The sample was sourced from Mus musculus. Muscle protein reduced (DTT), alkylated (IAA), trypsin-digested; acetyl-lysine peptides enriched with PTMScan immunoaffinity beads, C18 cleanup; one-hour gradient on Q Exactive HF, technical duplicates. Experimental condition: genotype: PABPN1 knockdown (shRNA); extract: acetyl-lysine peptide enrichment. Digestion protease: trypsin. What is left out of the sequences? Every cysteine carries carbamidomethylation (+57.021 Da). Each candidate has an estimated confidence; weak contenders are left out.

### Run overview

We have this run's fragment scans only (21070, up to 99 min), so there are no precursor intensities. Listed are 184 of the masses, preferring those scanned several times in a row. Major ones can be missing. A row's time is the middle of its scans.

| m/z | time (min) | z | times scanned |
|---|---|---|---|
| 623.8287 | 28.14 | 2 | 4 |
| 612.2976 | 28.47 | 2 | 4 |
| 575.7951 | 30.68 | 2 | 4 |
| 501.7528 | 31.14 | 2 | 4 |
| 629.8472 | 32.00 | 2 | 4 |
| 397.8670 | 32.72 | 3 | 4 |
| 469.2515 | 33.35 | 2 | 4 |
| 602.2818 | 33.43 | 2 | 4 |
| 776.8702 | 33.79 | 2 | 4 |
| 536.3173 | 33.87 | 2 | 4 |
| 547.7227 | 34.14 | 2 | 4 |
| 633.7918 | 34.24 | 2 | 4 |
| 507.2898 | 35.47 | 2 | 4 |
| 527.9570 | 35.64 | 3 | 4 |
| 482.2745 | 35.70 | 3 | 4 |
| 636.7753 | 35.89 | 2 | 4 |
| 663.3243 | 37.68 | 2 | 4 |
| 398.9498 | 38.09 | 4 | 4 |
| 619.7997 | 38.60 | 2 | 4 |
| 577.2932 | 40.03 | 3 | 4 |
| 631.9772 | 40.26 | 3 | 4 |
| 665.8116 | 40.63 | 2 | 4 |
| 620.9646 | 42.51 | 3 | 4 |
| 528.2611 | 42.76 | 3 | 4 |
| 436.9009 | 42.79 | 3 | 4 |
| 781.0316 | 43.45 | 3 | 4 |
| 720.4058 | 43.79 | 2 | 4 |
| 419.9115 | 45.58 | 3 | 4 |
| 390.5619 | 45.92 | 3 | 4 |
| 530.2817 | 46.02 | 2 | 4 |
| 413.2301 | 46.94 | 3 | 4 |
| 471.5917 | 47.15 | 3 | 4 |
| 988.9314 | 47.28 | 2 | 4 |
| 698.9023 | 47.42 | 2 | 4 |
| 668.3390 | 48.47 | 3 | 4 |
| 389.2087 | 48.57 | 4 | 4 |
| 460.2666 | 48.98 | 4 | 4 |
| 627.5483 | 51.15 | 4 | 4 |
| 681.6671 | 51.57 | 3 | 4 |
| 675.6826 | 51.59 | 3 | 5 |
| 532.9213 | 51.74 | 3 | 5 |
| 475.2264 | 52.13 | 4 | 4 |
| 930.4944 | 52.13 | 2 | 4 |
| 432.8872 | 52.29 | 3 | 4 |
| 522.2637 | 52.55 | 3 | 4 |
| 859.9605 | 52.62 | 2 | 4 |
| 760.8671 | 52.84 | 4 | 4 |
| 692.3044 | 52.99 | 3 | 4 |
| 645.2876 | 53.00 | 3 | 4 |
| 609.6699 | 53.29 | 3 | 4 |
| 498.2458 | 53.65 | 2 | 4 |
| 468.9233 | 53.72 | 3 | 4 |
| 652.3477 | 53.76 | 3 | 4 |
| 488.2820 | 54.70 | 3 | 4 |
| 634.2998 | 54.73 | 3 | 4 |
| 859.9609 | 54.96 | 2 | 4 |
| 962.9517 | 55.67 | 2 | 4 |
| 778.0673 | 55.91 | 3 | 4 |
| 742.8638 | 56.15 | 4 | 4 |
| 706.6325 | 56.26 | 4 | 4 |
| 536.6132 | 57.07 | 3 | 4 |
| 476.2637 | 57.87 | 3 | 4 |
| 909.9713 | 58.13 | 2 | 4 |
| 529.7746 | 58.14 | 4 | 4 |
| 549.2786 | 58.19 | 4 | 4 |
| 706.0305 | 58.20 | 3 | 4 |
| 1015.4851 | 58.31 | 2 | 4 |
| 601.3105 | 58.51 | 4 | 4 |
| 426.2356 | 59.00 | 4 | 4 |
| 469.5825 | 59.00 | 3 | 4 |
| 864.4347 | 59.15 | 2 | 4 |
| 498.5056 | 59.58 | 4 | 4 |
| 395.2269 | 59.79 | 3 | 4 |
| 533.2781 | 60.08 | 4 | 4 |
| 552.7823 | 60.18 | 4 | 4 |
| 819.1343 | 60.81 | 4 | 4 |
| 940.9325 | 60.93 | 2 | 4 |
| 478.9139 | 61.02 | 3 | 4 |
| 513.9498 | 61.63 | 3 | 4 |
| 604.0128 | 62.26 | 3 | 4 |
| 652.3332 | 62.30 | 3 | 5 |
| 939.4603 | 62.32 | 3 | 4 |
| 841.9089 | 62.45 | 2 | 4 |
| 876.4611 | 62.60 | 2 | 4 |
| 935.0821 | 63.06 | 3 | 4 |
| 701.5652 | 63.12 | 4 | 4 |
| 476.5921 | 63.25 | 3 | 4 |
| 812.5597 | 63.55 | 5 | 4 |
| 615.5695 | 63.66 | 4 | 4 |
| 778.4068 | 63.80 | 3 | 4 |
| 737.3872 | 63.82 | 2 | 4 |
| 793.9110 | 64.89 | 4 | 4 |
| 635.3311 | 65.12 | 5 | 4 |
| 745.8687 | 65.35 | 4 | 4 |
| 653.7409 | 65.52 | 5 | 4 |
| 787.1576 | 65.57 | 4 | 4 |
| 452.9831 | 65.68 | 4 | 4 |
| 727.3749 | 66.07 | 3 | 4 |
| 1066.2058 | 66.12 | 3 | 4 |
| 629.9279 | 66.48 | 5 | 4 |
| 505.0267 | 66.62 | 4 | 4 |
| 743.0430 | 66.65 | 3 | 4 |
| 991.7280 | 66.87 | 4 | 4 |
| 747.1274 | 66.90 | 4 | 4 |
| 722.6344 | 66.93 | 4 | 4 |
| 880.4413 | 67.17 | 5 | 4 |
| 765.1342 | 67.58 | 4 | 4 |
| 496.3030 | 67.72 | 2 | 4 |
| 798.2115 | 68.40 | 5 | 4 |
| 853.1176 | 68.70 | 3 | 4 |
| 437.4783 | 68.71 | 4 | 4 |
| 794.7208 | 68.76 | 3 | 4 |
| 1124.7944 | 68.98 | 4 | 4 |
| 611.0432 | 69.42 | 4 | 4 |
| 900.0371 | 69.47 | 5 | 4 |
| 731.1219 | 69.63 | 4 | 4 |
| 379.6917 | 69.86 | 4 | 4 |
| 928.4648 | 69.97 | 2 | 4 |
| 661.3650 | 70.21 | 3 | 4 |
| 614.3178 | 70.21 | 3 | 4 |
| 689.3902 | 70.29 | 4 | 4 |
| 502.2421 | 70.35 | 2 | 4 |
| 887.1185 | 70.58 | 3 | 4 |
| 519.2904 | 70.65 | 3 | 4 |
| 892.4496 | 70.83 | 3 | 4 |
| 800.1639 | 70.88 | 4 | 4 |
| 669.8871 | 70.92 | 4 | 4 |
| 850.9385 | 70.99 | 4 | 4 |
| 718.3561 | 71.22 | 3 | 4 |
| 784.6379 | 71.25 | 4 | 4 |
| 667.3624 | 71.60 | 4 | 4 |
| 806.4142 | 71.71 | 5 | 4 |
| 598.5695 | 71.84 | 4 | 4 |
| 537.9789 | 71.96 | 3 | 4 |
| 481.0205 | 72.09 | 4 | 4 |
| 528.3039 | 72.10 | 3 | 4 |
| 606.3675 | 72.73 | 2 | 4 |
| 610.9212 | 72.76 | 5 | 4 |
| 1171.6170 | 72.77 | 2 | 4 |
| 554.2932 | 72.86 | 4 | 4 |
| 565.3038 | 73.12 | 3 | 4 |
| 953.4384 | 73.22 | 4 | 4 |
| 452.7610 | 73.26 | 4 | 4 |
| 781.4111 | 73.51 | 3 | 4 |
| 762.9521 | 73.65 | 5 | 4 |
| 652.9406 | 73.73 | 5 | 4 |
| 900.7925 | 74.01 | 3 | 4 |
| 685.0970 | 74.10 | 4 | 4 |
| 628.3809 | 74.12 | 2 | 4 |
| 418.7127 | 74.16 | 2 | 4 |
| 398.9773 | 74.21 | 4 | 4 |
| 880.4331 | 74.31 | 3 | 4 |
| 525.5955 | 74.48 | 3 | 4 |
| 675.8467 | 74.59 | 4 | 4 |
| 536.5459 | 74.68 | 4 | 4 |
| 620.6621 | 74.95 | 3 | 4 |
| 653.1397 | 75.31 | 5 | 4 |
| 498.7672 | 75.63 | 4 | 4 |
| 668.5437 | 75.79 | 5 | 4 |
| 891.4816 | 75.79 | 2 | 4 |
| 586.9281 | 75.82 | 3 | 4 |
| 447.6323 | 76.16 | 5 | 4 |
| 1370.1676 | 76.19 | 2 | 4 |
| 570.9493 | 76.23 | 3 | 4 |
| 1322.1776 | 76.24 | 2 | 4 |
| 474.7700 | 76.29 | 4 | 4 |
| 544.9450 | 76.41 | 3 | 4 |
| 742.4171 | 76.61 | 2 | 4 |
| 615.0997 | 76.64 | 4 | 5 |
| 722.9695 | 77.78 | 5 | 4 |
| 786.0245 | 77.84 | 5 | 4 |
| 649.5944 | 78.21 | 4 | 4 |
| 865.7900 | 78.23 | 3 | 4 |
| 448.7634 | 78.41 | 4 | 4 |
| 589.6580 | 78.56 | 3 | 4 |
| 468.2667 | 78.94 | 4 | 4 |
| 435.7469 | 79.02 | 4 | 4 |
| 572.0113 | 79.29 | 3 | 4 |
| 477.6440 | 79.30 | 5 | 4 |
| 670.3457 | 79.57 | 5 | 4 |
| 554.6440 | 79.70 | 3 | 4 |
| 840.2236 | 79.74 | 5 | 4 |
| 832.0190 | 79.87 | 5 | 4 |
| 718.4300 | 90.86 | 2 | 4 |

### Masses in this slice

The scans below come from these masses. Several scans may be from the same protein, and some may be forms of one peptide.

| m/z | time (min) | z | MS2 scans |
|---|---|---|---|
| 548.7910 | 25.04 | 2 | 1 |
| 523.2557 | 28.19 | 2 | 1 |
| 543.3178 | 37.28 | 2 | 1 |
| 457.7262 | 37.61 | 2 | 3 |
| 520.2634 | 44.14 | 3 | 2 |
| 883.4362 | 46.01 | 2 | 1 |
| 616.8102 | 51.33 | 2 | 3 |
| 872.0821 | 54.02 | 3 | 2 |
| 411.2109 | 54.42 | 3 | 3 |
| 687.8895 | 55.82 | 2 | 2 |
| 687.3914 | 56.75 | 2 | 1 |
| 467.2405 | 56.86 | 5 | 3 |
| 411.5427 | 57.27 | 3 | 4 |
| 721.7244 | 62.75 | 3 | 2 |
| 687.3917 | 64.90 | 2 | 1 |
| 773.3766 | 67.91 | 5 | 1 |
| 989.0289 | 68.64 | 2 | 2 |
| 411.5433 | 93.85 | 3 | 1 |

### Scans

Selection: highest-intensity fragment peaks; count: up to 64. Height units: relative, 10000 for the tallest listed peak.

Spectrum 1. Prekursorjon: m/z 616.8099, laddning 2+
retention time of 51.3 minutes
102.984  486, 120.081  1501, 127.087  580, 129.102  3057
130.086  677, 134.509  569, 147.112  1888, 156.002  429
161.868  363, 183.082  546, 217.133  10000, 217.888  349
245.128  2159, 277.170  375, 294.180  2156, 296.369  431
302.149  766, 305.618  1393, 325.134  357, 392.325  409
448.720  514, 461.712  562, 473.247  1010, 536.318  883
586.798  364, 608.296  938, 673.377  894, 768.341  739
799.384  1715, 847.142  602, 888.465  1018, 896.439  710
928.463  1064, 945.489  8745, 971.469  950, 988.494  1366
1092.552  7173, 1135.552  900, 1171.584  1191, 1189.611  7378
Possible peptides:
- [+42.0106]-PFGNTHNKFK at M+1 [about even]
- PFGNTHN[+0.9840]K[+42.0106]FK [less likely]
- PFGN[+0.9840]THNK[+42.0106]FK [less likely]
Source protein: Creatine kinase M-type (Ckm, P07310), if the peptide is right
Assigned peaks (first sequence): 120.081 (imm F), 129.102 (y1-18), 130.086 (y1-17), 147.112 (y1), 294.180 (y2), 473.247 (y8(2+)), 536.318 (y4), 673.377 (y5), 888.465 (y7), 928.463 (y8-17), 945.489 (y8), 1092.552 (y9)

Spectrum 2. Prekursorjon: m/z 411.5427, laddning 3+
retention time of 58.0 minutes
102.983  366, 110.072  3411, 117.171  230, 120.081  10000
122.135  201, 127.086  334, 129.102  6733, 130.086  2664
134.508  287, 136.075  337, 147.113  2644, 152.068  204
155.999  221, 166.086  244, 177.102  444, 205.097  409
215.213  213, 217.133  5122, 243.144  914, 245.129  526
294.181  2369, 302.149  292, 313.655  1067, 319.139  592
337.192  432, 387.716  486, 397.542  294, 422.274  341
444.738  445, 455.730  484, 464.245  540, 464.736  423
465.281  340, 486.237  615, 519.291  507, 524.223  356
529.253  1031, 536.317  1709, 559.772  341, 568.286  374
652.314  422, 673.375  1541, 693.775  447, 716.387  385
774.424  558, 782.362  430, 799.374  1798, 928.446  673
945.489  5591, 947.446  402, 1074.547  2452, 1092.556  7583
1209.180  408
Possible peptides: no peptide assigned

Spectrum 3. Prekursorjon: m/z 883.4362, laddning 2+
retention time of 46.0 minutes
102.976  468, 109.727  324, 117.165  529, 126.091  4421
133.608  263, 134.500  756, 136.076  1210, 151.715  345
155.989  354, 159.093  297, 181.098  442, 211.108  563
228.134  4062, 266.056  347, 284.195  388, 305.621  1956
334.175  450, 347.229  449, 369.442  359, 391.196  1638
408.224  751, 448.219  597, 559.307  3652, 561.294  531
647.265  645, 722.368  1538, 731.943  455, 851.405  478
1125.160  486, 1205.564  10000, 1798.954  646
Possible peptides:
- LNYK[+42.0106]PQEEYPDLSK [almost certain]
Source protein: Creatine kinase M-type (Ckm, P07310)
Assigned peaks: 126.091 (imm K(ac)-17), 136.076 (imm Y), 211.108 (b2-17), 228.134 (b2), 334.175 (int YK[+42.0106]), 347.229 (y3), 391.196 (b3), 448.219 (int NYK[+42.0106]), 559.307 (y5), 647.265 (int PQEEY), 722.368 (y6), 851.405 (y7), 1205.564 (y10)

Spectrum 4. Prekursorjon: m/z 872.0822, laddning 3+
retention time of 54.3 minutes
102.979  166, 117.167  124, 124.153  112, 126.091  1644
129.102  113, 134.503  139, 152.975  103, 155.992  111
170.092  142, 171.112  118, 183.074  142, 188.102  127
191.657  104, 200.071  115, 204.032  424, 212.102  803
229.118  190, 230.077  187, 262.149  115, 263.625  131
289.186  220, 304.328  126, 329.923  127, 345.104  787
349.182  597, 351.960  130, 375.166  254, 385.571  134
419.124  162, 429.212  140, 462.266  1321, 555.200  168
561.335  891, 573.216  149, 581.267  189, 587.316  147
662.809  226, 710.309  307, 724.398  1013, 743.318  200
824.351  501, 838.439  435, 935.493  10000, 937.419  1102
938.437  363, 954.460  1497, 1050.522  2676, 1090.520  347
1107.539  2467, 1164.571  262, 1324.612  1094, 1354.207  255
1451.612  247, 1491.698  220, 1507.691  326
Possible peptides:
- TDLNHENLK[+42.0106]GGDDLDPNYVLSSR [almost certain]
Source protein: Creatine kinase M-type (Ckm, P07310)
Assigned peaks: 126.091 (imm K(ac)-17), 212.102 (int PN), 229.118 (int DL), 230.077 (int GGD), 262.149 (y2), 345.104 (int GGDD), 349.182 (y3), 375.166 (int PNY), 462.266 (y4), 561.335 (y5), 581.267 (b5), 587.316 (int PNYVL), 710.309 (b6), 724.398 (y6), 824.351 (b7), 838.439 (y7), 935.493 (y8), 1050.522 (y9), 1090.520 (b9-17), 1107.539 (b9), 1164.571 (b10), 1507.691 (y14)

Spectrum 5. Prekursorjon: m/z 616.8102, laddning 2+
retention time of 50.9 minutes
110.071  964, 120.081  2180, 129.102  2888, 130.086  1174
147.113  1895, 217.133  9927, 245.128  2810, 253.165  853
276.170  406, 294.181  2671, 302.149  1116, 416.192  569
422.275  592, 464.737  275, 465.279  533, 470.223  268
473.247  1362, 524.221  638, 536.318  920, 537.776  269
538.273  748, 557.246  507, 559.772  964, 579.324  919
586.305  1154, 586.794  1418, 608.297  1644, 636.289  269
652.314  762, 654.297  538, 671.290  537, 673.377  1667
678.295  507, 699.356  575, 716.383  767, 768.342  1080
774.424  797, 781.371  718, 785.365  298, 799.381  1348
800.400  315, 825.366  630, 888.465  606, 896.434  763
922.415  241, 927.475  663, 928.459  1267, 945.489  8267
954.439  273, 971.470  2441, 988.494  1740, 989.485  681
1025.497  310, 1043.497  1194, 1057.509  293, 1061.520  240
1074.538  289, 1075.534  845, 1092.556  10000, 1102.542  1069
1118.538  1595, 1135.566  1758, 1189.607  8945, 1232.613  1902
Possible peptides:
- PFGNTHNK[+43.0058]FK [highly likely]
Source protein: Creatine kinase M-type (Ckm, P07310)
Assigned peaks: 110.071 (imm H), 120.081 (imm F), 129.102 (y1-18), 130.086 (y1-17), 147.113 (y1), 217.133 (a2), 245.128 (b2), 276.170 (y2-18), 294.181 (y2), 302.149 (b3), 416.192 (b4), 465.279 (y3), 470.223 (b8(2+)), 559.772 (y9-17(2+)), 579.324 (y4), 608.297 (parent-17(2+)), 636.289 (b6-18), 654.297 (b6), 699.356 (y5-17), 716.383 (y5), 768.342 (b7), 800.400 (y6-17), 922.415 (b8-17), 971.470 (y8-17), 988.494 (y8), 1118.538 (y9-17), 1135.566 (y9), 1232.613 (parent)

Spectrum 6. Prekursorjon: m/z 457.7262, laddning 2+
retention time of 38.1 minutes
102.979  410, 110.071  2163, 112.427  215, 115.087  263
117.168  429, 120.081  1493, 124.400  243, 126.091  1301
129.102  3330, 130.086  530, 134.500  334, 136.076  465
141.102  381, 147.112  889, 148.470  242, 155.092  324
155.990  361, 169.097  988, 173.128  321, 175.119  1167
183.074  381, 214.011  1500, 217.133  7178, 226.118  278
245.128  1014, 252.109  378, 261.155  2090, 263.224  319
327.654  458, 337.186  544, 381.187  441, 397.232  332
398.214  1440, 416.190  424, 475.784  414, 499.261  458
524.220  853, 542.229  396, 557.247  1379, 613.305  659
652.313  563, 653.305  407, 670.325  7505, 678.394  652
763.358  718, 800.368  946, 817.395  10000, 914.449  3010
Against scan 5, this peptide measures about 318.17 Da lighter. Shared peaks include that scan's b2, b4 and y1. Shifted by that mass: scan 5's y4 to 261.155 (y2 here), y5 to 398.214 (y3 here), y8 to 670.325 (y6 here), y9 to 817.395 (y7 here).
Possible peptides:
- PFGNTHNK [almost certain]
Source protein: Creatine kinase M-type (Ckm, P07310)
Assigned peaks: 110.071 (imm H), 120.081 (imm F), 129.102 (y1-18), 130.086 (y1-17), 147.112 (y1), 217.133 (a2), 245.128 (b2), 252.109 (int HN), 261.155 (y2), 327.654 (b6(2+)), 381.187 (y3-17), 398.214 (y3), 416.190 (b4), 499.261 (y4), 613.305 (y5), 652.313 (y6-18), 653.305 (y6-17), 670.325 (y6), 800.368 (y7-17), 817.395 (y7), 914.449 (parent)

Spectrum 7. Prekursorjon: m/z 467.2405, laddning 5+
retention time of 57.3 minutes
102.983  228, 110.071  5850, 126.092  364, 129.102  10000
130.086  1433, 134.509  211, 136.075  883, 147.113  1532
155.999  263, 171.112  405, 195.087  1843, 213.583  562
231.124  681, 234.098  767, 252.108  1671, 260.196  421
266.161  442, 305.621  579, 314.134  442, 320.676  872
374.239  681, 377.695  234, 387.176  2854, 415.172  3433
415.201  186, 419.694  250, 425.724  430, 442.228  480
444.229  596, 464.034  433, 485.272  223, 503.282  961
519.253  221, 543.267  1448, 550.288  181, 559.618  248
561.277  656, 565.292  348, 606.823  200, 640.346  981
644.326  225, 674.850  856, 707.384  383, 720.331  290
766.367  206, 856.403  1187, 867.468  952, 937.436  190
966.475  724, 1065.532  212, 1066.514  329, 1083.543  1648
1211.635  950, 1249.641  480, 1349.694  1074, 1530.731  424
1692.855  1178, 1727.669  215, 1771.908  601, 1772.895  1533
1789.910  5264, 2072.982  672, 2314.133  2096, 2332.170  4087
Possible peptides:
- HGGYKPTDKHKTDLNHENLK [almost certain]
Source protein: Creatine kinase M-type (Ckm, P07310)
Assigned peaks: 110.071 (imm H), 129.102 (y1-18), 130.086 (y1-17), 136.075 (imm Y), 147.113 (y1), 195.087 (b2), 234.098 (b3-18), 252.108 (b3), 260.196 (y2), 266.161 (int KH), 314.134 (int PTD), 320.676 (y5(2+)), 374.239 (y3), 377.695 (y6(2+)), 387.176 (a4), 415.172 (b4), 419.694 (b8-18(2+)), 425.724 (y7-17(2+)), 442.228 (int KPTD), 485.272 (y4-18), 503.282 (y4), 543.267 (b5), 561.277 (b10(2+)), 640.346 (y5), 674.850 (y11(2+)), 707.384 (int PTDKHK), 867.468 (y7), 966.475 (b9-18), 1065.532 (y9-18), 1066.514 (y9-17), 1083.543 (y9), 1211.635 (y10), 1249.641 (b11), 1692.855 (b15), 1771.908 (y15-18), 1772.895 (y15-17), 1789.910 (y15), 2072.982 (b18), 2332.170 (parent)

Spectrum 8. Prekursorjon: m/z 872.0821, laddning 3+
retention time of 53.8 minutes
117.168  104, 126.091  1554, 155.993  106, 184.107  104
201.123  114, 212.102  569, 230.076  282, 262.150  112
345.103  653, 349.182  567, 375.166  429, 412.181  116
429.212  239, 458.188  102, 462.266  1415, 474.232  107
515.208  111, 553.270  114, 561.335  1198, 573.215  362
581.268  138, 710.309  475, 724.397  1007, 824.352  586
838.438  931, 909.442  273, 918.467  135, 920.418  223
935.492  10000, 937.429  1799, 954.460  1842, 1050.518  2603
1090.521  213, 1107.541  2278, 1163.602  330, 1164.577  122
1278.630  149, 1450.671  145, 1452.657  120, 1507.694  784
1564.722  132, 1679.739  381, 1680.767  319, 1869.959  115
The same precursor as scan 4 and at about the same time. Shared peaks include that scan's y3, y4, y5, y6, y7, y8, y9 and y14.
Possible peptides:
- TDLNHENLK[+42.0106]GGDDLDPNYVLSSR [almost certain]
Source protein: Creatine kinase M-type (Ckm, P07310)
Assigned peaks: 126.091 (imm K(ac)-17), 184.107 (int PN-28), 201.123 (int LS), 212.102 (int PN), 230.076 (int GGD), 262.150 (y2), 345.103 (int GGDD), 349.182 (y3), 375.166 (int PNY), 462.266 (y4), 474.232 (int PNYV), 553.270 (a5), 561.335 (y5), 581.268 (b5), 710.309 (b6), 724.397 (y6), 824.352 (b7), 838.438 (y7), 909.442 (a8), 918.467 (y8-17), 935.492 (y8), 937.429 (b8), 1050.518 (y9), 1090.521 (b9-17), 1107.541 (b9), 1163.602 (y10), 1278.630 (y11), 1450.671 (y13), 1507.694 (y14), 1564.722 (b14), 1679.739 (b15)

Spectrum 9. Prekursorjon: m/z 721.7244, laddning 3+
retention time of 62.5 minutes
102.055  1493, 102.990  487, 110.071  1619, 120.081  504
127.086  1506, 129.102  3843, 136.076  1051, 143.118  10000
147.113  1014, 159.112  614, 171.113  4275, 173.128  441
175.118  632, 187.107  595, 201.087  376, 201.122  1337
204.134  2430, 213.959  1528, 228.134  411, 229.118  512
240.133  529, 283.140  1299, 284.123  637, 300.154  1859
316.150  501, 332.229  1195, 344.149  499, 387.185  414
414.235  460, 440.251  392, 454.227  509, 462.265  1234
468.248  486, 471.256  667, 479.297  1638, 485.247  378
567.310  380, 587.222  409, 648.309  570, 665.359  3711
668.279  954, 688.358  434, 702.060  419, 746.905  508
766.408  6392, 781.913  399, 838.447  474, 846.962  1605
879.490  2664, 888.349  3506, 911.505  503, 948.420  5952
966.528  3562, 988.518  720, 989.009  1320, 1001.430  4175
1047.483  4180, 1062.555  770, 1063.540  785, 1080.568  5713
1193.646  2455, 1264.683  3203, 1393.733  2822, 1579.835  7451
Possible peptides:
- AVEK[+42.0106]LSVEALNSLTGEFKGK at M+1 [almost certain]
Source protein: Creatine kinase M-type (Ckm, P07310)
Assigned peaks: 102.055 (imm E), 120.081 (imm F), 129.102 (y1-18), 143.118 (a2), 147.113 (y1), 171.113 (b2), 173.128 (int LS-28), 187.107 (y2-17), 201.087 (int EA), 201.122 (int LS), 204.134 (y2), 228.134 (int LN), 229.118 (int VE), 300.154 (b3), 316.150 (int SVE), 332.229 (y3), 387.185 (int SVEA), 440.251 (y8(2+)), 462.265 (y4-17), 479.297 (y4), 665.359 (y6), 688.358 (y13-18(2+)), 746.905 (y14(2+)), 766.408 (y7), 781.913 (y15-17(2+)), 838.447 (y16-17(2+)), 846.962 (y16(2+)), 879.490 (y8), 966.528 (y9), 1062.555 (y10-18), 1063.540 (y10-17), 1080.568 (y10), 1193.646 (y11), 1264.683 (y12), 1393.733 (y13), 1579.835 (y15)

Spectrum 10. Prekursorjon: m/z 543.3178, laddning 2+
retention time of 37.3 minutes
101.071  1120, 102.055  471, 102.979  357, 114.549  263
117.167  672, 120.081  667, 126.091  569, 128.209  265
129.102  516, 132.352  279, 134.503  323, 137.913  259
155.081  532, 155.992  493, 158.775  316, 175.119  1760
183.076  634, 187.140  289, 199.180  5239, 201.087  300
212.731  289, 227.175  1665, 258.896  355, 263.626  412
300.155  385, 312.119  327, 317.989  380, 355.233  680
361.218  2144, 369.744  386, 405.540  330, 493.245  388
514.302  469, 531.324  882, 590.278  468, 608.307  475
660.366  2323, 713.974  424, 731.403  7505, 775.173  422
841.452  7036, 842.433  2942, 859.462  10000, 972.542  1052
Possible peptides:
- LLQAEK[+42.0106]SVR [almost certain]
Source protein: Deoxyguanosine kinase, mitochondrial (Dguok, Q9QX60)
Assigned peaks: 101.071 (imm Q), 102.055 (imm E), 126.091 (imm K(ac)-17), 175.119 (y1), 183.076 (int AE-18), 199.180 (a2), 201.087 (int AE), 227.175 (b2), 300.155 (int EK[+42.0106]), 355.233 (b3), 361.218 (y3), 514.302 (y4-17), 531.324 (y4), 660.366 (y5), 731.403 (y6), 841.452 (y7-18), 842.433 (y7-17), 859.462 (y7), 972.542 (y8)

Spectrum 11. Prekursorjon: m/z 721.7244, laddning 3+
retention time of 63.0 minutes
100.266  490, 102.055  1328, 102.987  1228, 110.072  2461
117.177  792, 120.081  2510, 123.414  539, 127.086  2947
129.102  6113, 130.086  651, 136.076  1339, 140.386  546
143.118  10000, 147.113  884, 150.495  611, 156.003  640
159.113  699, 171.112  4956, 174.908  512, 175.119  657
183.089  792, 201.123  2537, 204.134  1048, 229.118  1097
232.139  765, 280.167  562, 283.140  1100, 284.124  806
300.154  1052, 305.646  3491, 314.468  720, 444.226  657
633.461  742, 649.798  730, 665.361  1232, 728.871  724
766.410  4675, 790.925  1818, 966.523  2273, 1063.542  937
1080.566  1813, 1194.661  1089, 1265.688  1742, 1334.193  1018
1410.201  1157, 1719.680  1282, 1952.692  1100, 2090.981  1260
Possible peptides:
- AVEK[+42.0106]LSVEALNSLTGEFKGK at M+1 [highly likely]
Source protein: Creatine kinase M-type (Ckm, P07310)
Assigned peaks: 102.055 (imm E), 120.081 (imm F), 129.102 (y1-18), 130.086 (y1-17), 143.118 (a2), 147.113 (y1), 171.112 (b2), 201.123 (int LS), 204.134 (y2), 229.118 (int VE), 300.154 (b3), 665.361 (y6), 766.410 (y7), 966.523 (y9), 1063.542 (y10-17), 1080.566 (y10)

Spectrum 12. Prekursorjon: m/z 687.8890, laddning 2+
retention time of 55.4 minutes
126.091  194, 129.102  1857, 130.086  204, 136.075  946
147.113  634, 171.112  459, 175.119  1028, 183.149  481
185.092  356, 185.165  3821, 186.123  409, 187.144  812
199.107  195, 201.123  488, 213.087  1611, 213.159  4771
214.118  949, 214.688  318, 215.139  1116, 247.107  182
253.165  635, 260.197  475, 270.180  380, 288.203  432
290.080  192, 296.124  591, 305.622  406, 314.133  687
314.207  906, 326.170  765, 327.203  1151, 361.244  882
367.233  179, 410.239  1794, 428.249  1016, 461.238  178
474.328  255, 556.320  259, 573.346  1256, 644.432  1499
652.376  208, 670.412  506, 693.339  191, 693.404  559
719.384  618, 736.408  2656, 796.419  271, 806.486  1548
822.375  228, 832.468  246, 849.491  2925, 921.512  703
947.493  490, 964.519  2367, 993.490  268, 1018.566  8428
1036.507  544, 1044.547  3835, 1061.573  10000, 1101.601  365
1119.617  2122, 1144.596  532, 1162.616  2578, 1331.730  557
Possible peptides:
- VLTPDLYNK[+43.0058]LR [highly likely]
Source protein: Creatine kinase M-type (Ckm, P07310)
Assigned peaks: 136.075 (imm Y), 171.112 (int TP-28), 175.119 (y1), 185.092 (int PD-28), 185.165 (a2), 187.144 (int LT-28), 199.107 (int TP), 213.087 (int PD), 213.159 (b2), 215.139 (int LT), 288.203 (y2), 296.124 (int TPD-18), 314.133 (int TPD), 314.207 (b3), 326.170 (int PDL), 556.320 (y4-17), 573.346 (y4), 719.384 (y5-17), 736.408 (y5), 832.468 (y6-17), 849.491 (y6), 947.493 (y7-17), 964.519 (y7), 1044.547 (y8-17), 1061.573 (y8), 1162.616 (y9)

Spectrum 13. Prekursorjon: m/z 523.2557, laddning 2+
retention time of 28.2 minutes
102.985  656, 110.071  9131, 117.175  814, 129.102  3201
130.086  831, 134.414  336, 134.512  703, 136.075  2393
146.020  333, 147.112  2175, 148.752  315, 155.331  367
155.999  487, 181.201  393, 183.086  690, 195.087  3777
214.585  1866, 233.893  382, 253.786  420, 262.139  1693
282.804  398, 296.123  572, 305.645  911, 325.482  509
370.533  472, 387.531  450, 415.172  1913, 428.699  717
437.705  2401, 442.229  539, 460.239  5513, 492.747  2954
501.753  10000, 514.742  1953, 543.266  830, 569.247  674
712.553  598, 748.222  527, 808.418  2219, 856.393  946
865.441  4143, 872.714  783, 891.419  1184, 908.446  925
Possible peptides:
- HGGYK[+42.0106]PTDK at M+1 [more likely than not]
Source protein: Creatine kinase M-type (Ckm, P07310), if the peptide is right
Assigned peaks: 110.071 (imm H), 129.102 (y1-18), 130.086 (y1-17), 136.075 (imm Y), 147.112 (y1), 195.087 (b2), 262.139 (y2), 415.172 (b4), 442.229 (y4-18), 460.239 (y4)

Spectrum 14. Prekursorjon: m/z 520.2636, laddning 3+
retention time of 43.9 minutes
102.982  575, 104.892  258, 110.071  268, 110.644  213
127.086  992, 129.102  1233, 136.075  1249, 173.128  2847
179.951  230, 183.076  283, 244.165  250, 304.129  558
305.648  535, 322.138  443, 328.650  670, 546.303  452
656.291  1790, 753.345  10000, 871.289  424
Possible peptides:
- SIK[+42.0106]GYTLPPHCSR at M+1 [about even]
Source protein: Creatine kinase M-type (Ckm, P07310), if the peptide is right
Assigned peaks: 110.071 (imm H), 136.075 (imm Y), 173.128 (a2), 304.129 (int GYT-18), 322.138 (int GYT), 328.650 (y5(2+)), 656.291 (y5), 753.345 (y6)

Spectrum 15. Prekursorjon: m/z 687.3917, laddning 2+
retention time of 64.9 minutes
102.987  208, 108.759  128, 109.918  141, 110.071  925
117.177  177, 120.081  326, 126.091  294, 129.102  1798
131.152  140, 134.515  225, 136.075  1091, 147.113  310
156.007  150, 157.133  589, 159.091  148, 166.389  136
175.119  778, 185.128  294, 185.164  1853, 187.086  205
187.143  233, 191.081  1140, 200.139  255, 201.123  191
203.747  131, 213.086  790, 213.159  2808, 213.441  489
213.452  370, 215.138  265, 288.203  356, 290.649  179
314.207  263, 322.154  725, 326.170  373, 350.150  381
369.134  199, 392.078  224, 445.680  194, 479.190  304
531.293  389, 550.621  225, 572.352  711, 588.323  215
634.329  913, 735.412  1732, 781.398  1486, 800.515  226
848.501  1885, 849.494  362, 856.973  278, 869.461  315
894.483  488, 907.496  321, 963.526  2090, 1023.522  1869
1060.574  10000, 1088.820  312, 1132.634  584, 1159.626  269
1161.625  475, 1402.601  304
Compared with scan 12, this peptide measures about 0.99 Da lighter. Recurring here: scan 12's b2, b3, y1 and y2. Shifted by that mass: that scan's y4 to 572.352, y5 to 735.412, y6 to 848.501, y7 to 963.526, y8 to 1060.574.
Possible peptides:
- VLTPDLYNK[+42.0106]LR [almost certain]
Source protein: Creatine kinase M-type (Ckm, P07310)
Assigned peaks: 126.091 (imm K(ac)-17), 136.075 (imm Y), 175.119 (y1), 185.164 (a2), 187.143 (int LT-28), 213.086 (int PD), 213.159 (b2), 215.138 (int LT), 288.203 (y2), 314.207 (b3), 326.170 (int PDL), 572.352 (y4), 735.412 (y5), 848.501 (y6), 963.526 (y7), 1060.574 (y8), 1161.625 (y9)
Probable second peptide in the scan: YWEIFPNTFR (2+, m/z 686.84): 350.150 (b2), 479.190 (b3), 634.329 (y5), 781.398 (y6), 894.483 (y7), 1023.522 (y8)

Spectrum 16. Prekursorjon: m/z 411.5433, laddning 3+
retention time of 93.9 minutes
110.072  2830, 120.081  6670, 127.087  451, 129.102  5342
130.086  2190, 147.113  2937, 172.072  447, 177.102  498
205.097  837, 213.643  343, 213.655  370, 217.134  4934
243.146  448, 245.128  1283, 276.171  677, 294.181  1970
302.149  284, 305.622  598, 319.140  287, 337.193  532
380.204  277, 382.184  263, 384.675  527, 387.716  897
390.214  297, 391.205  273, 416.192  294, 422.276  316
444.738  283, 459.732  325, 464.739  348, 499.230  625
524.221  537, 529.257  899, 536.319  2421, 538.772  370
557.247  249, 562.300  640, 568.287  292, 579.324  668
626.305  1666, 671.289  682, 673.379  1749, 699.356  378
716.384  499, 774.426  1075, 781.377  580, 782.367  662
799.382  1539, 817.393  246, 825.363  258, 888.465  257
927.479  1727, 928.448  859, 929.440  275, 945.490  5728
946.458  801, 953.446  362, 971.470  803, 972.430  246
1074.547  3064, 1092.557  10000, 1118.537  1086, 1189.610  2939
Possible peptides: none found

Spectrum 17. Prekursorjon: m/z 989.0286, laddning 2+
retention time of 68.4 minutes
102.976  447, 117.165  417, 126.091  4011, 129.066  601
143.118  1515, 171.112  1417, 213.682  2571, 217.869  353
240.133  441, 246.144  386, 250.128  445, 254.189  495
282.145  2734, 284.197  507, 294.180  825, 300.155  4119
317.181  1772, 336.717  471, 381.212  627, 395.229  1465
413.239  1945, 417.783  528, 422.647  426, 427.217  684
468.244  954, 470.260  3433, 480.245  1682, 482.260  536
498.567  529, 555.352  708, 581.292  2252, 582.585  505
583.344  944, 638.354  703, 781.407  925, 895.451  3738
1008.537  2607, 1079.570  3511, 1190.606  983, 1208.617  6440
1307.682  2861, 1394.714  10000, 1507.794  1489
Possible peptides:
- AVEK[+42.0106]LSVEALNSLTGEFK [almost certain]
Source protein: Creatine kinase M-type (Ckm, P07310)
Assigned peaks: 126.091 (imm K(ac)-17), 143.118 (a2), 171.112 (b2), 282.145 (b3-18), 284.197 (int K[+42.0106]L), 294.180 (y2), 300.155 (b3), 395.229 (int EK[+42.0106]L-18), 413.239 (int EK[+42.0106]L), 470.260 (b4), 480.245 (y4), 555.352 (a5), 581.292 (y5), 583.344 (b5), 781.407 (y7), 895.451 (y8), 1008.537 (y9), 1079.570 (y10), 1190.606 (y11-18), 1208.617 (y11), 1307.682 (y12), 1394.714 (y13), 1507.794 (y14)

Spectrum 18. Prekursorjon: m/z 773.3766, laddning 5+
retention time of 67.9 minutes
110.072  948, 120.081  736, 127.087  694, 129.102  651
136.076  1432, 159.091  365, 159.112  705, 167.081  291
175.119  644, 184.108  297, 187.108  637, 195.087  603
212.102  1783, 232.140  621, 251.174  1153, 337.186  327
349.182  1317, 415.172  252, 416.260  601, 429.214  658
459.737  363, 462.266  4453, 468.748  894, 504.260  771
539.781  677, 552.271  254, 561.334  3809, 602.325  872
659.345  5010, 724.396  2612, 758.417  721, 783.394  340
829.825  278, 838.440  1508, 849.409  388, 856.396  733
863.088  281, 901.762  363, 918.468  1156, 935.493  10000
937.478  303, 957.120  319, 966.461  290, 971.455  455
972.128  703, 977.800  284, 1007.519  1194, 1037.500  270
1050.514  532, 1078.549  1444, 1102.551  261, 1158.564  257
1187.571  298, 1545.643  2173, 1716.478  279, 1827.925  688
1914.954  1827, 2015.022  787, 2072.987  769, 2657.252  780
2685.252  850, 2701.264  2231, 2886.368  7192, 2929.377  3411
Against scan 4, this peptide measures about 1248.62 Da heavier. Recurring here: that scan's y3, y4, y5, y6, y7, y8 and y9. Moved by the same mass: that scan's b7 to 2072.987 (b18 here).
Possible peptides:
- HGGYKPTDKHKTDLNHENLK[+42.0106]GGDDLDPNYVLSSR [about even]
- HGGYKPTDKHK[+42.0106]TDLNHENLKGGDDLDPNYVLSSR [less likely]
- HGGYKPTDK[+42.0106]HKTDLNHENLKGGDDLDPNYVLSSR [less likely]
Source protein: Creatine kinase M-type (Ckm, P07310)
Assigned peaks (first sequence): 110.072 (imm H), 136.076 (imm Y), 175.119 (y1), 184.108 (int PN-28), 195.087 (b2), 212.102 (int PN), 349.182 (y3), 415.172 (b4), 459.737 (y8-17(2+)), 462.266 (y4), 552.271 (b10-18(2+)), 561.334 (y5), 724.396 (y6), 838.440 (y7), 856.396 (b8), 918.468 (y8-17), 935.493 (y8), 971.455 (b17-17(2+)), 1050.514 (y9), 2072.987 (b18)

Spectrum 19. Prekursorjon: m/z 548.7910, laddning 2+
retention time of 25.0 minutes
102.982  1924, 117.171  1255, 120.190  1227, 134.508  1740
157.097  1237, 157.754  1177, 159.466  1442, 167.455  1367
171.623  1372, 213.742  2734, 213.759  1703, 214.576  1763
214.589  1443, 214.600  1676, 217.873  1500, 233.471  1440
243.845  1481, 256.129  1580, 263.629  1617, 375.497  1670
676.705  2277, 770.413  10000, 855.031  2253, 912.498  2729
Possible peptides:
- SPAAPEK[+42.0106]QAR [about even]
Source protein: Cytosolic endo-beta-N-acetylglucosaminidase (Engase, Q8BX80), if the peptide is right
Assigned peaks: 157.097 (a2), 256.129 (b3), 770.413 (y6), 912.498 (y8)

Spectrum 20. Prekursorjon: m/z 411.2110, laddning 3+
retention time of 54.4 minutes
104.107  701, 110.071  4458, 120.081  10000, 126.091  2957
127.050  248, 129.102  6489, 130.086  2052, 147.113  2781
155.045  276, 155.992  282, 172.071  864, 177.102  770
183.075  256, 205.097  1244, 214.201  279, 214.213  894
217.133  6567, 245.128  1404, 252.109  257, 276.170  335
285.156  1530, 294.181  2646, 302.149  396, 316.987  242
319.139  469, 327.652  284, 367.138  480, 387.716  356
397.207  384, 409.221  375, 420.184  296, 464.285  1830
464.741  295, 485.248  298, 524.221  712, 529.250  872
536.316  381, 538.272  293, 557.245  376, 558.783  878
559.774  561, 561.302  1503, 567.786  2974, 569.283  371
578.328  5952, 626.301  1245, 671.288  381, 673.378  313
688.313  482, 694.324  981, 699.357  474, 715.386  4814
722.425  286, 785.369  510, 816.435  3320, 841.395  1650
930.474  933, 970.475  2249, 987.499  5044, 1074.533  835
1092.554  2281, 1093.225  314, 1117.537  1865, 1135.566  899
Compared with scan 5, the neutral mass is about 0.99 Da lighter. Recurring here: that scan's b2, b3, y1 and y2. Shifted by that mass: scan 5's y3 to 464.285, y4 to 578.328, y5 to 715.386, y8 to 987.499.
Possible peptides:
- PFGNTHNK[+42.0106]FK [almost certain]
Source protein: Creatine kinase M-type (Ckm, P07310)
Assigned peaks: 110.071 (imm H), 120.081 (imm F), 126.091 (imm K(ac)-17), 129.102 (y1-18), 130.086 (y1-17), 147.113 (y1), 172.071 (int GN), 177.102 (int FG-28), 205.097 (int FG), 217.133 (a2), 245.128 (b2), 252.109 (int HN), 276.170 (y2-18), 285.156 (int NK[+42.0106]), 294.181 (y2), 302.149 (b3), 319.139 (b6-17(2+)), 327.652 (b6(2+)), 420.184 (int FGNT), 464.285 (y3), 485.248 (y8-18(2+)), 558.783 (y9-18(2+)), 561.302 (y4-17), 567.786 (y9(2+)), 569.283 (int HNK[+42.0106]F), 578.328 (y4), 715.386 (y5), 816.435 (y6), 930.474 (y7), 970.475 (y8-17), 987.499 (y8), 1117.537 (y9-17)

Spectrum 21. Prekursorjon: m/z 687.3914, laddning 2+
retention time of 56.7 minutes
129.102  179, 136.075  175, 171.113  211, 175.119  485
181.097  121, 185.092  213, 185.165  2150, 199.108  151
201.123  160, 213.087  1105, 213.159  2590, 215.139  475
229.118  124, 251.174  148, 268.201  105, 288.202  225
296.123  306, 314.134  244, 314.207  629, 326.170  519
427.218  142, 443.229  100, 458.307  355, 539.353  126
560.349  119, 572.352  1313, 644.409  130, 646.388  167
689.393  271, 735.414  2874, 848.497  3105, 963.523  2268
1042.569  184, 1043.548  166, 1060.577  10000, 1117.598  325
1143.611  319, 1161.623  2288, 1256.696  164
The same precursor as scan 15, but 8 min earlier. The peaks in common include that scan's y1, y2, y4, y5, y6, y7, y8 and y9.
Possible peptides:
- VLTPDLYNK[+42.0106]LR [almost certain]
Source protein: Creatine kinase M-type (Ckm, P07310)
Assigned peaks: 136.075 (imm Y), 171.113 (int TP-28), 175.119 (y1), 181.097 (int TP-18), 185.092 (int PD-28), 185.165 (a2), 199.108 (int TP), 201.123 (int DL-28), 213.087 (int PD), 213.159 (b2), 215.139 (int LT), 229.118 (int DL), 288.202 (y2), 296.123 (int TPD-18), 314.134 (int TPD), 314.207 (b3), 326.170 (int PDL), 427.218 (int LTPD), 458.307 (y3), 572.352 (y4), 735.414 (y5), 848.497 (y6), 963.523 (y7), 1042.569 (y8-18), 1043.548 (y8-17), 1060.577 (y8), 1143.611 (y9-18), 1161.623 (y9), 1256.696 (y10-18)

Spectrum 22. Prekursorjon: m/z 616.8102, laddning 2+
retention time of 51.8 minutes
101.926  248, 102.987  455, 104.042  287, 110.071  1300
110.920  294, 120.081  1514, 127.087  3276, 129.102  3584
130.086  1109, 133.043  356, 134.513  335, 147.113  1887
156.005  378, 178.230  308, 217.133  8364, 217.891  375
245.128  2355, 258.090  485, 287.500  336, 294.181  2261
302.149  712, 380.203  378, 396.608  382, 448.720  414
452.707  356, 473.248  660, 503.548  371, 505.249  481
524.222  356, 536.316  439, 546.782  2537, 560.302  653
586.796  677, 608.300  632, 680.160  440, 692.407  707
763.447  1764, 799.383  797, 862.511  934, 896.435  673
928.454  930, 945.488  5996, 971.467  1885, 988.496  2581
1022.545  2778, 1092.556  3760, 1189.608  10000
Possible peptides:
- [+42.0106]-PFGNTHNKFK at M+1 [less likely]
- PFGNTHN[+0.9840]K[+42.0106]FK [less likely]
Source protein: Creatine kinase M-type (Ckm, P07310), if the peptide is right
Assigned peaks (first sequence): 110.071 (imm H), 120.081 (imm F), 129.102 (y1-18), 130.086 (y1-17), 147.113 (y1), 294.181 (y2), 380.203 (int HNK), 473.248 (y8(2+)), 536.316 (y4), 546.782 (y9(2+)), 928.454 (y8-17), 945.488 (y8), 1092.556 (y9)

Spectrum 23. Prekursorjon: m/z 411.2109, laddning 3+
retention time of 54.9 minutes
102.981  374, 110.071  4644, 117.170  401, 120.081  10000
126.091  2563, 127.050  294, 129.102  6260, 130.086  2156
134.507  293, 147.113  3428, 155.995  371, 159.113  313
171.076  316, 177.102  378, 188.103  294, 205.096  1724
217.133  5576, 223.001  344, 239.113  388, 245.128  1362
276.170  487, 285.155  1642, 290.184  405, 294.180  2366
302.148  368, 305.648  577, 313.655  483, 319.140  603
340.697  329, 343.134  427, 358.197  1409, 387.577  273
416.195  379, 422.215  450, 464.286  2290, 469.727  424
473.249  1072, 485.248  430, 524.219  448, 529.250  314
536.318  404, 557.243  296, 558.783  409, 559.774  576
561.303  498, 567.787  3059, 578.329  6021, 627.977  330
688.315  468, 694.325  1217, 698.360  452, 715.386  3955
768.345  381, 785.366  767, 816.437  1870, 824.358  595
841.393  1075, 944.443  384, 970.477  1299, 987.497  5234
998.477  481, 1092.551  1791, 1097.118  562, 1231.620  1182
The same precursor as scan 20 and at about the same time. Shared peaks include scan 20's y1, y2, y3, y4, y5, y6, y8 and y9(2+).
Possible peptides:
- PFGNTHNK[+42.0106]FK [almost certain]
Source protein: Creatine kinase M-type (Ckm, P07310)
Assigned peaks: 110.071 (imm H), 120.081 (imm F), 126.091 (imm K(ac)-17), 129.102 (y1-18), 130.086 (y1-17), 147.113 (y1), 177.102 (int FG-28), 205.096 (int FG), 217.133 (a2), 239.113 (int TH), 245.128 (b2), 276.170 (y2-18), 285.155 (int NK[+42.0106]), 294.180 (y2), 302.148 (b3), 319.140 (b6-17(2+)), 358.197 (y5(2+)), 416.195 (b4), 422.215 (int HNK[+42.0106]), 464.286 (y3), 469.727 (b8(2+)), 485.248 (y8-18(2+)), 558.783 (y9-18(2+)), 561.303 (y4-17), 567.787 (y9(2+)), 578.329 (y4), 698.360 (y5-17), 715.386 (y5), 768.345 (b7), 816.437 (y6), 970.477 (y8-17), 987.497 (y8), 1231.620 (parent)

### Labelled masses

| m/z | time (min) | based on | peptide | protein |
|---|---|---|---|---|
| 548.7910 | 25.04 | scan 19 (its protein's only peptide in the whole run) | SPAAPEK[+42.0106]QAR (only a guess) | Engase, if the peptide is right (rests on one peptide) |
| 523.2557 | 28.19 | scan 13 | HGGYK[+42.0106]PTDK at M+1 (uncertain) | Ckm, if the peptide is right |
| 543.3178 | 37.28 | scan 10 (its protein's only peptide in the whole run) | LLQAEK[+42.0106]SVR | Dguok (rests on one peptide) |
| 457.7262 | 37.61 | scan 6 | PFGNTHNK | Ckm |
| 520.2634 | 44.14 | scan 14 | SIK[+42.0106]GYTLPPHCSR at M+1 (uncertain) | Ckm, if the peptide is right |
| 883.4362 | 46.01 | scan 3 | LNYK[+42.0106]PQEEYPDLSK | Ckm |
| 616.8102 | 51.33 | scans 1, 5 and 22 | PFGNTHNK[+43.0058]FK | Ckm |
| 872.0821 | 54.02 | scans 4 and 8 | TDLNHENLK[+42.0106]GGDDLDPNYVLSSR | Ckm |
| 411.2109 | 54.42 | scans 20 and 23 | PFGNTHNK[+42.0106]FK | Ckm |
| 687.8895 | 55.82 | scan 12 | VLTPDLYNK[+43.0058]LR | Ckm |
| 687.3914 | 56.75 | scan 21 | VLTPDLYNK[+42.0106]LR | Ckm |
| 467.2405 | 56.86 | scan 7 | HGGYKPTDKHKTDLNHENLK | Ckm |
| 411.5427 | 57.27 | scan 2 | unknown | - |
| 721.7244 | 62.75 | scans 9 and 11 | AVEK[+42.0106]LSVEALNSLTGEFKGK at M+1 | Ckm |
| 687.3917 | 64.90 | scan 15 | VLTPDLYNK[+42.0106]LR | Ckm |
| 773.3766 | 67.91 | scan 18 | HGGYKPTDKHKTDLNHENLK[+42.0106]GGDDLDPNYVLSSR (site uncertain) | Ckm |
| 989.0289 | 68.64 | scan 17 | AVEK[+42.0106]LSVEALNSLTGEFK | Ckm |
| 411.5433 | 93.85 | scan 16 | unknown | - |

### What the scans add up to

- Scans 3, 4, 5, 6, 7, 8, 9, 11, 12, 15, 17, 18, 20, 21 and 23: 9 peptides of Creatine kinase M-type (Ckm, P07310). These scans cover residues 2-25, 33-43, 97-130 and 153-172 of its 381 residues. Scans 1, 13, 14 and 22 may belong here too.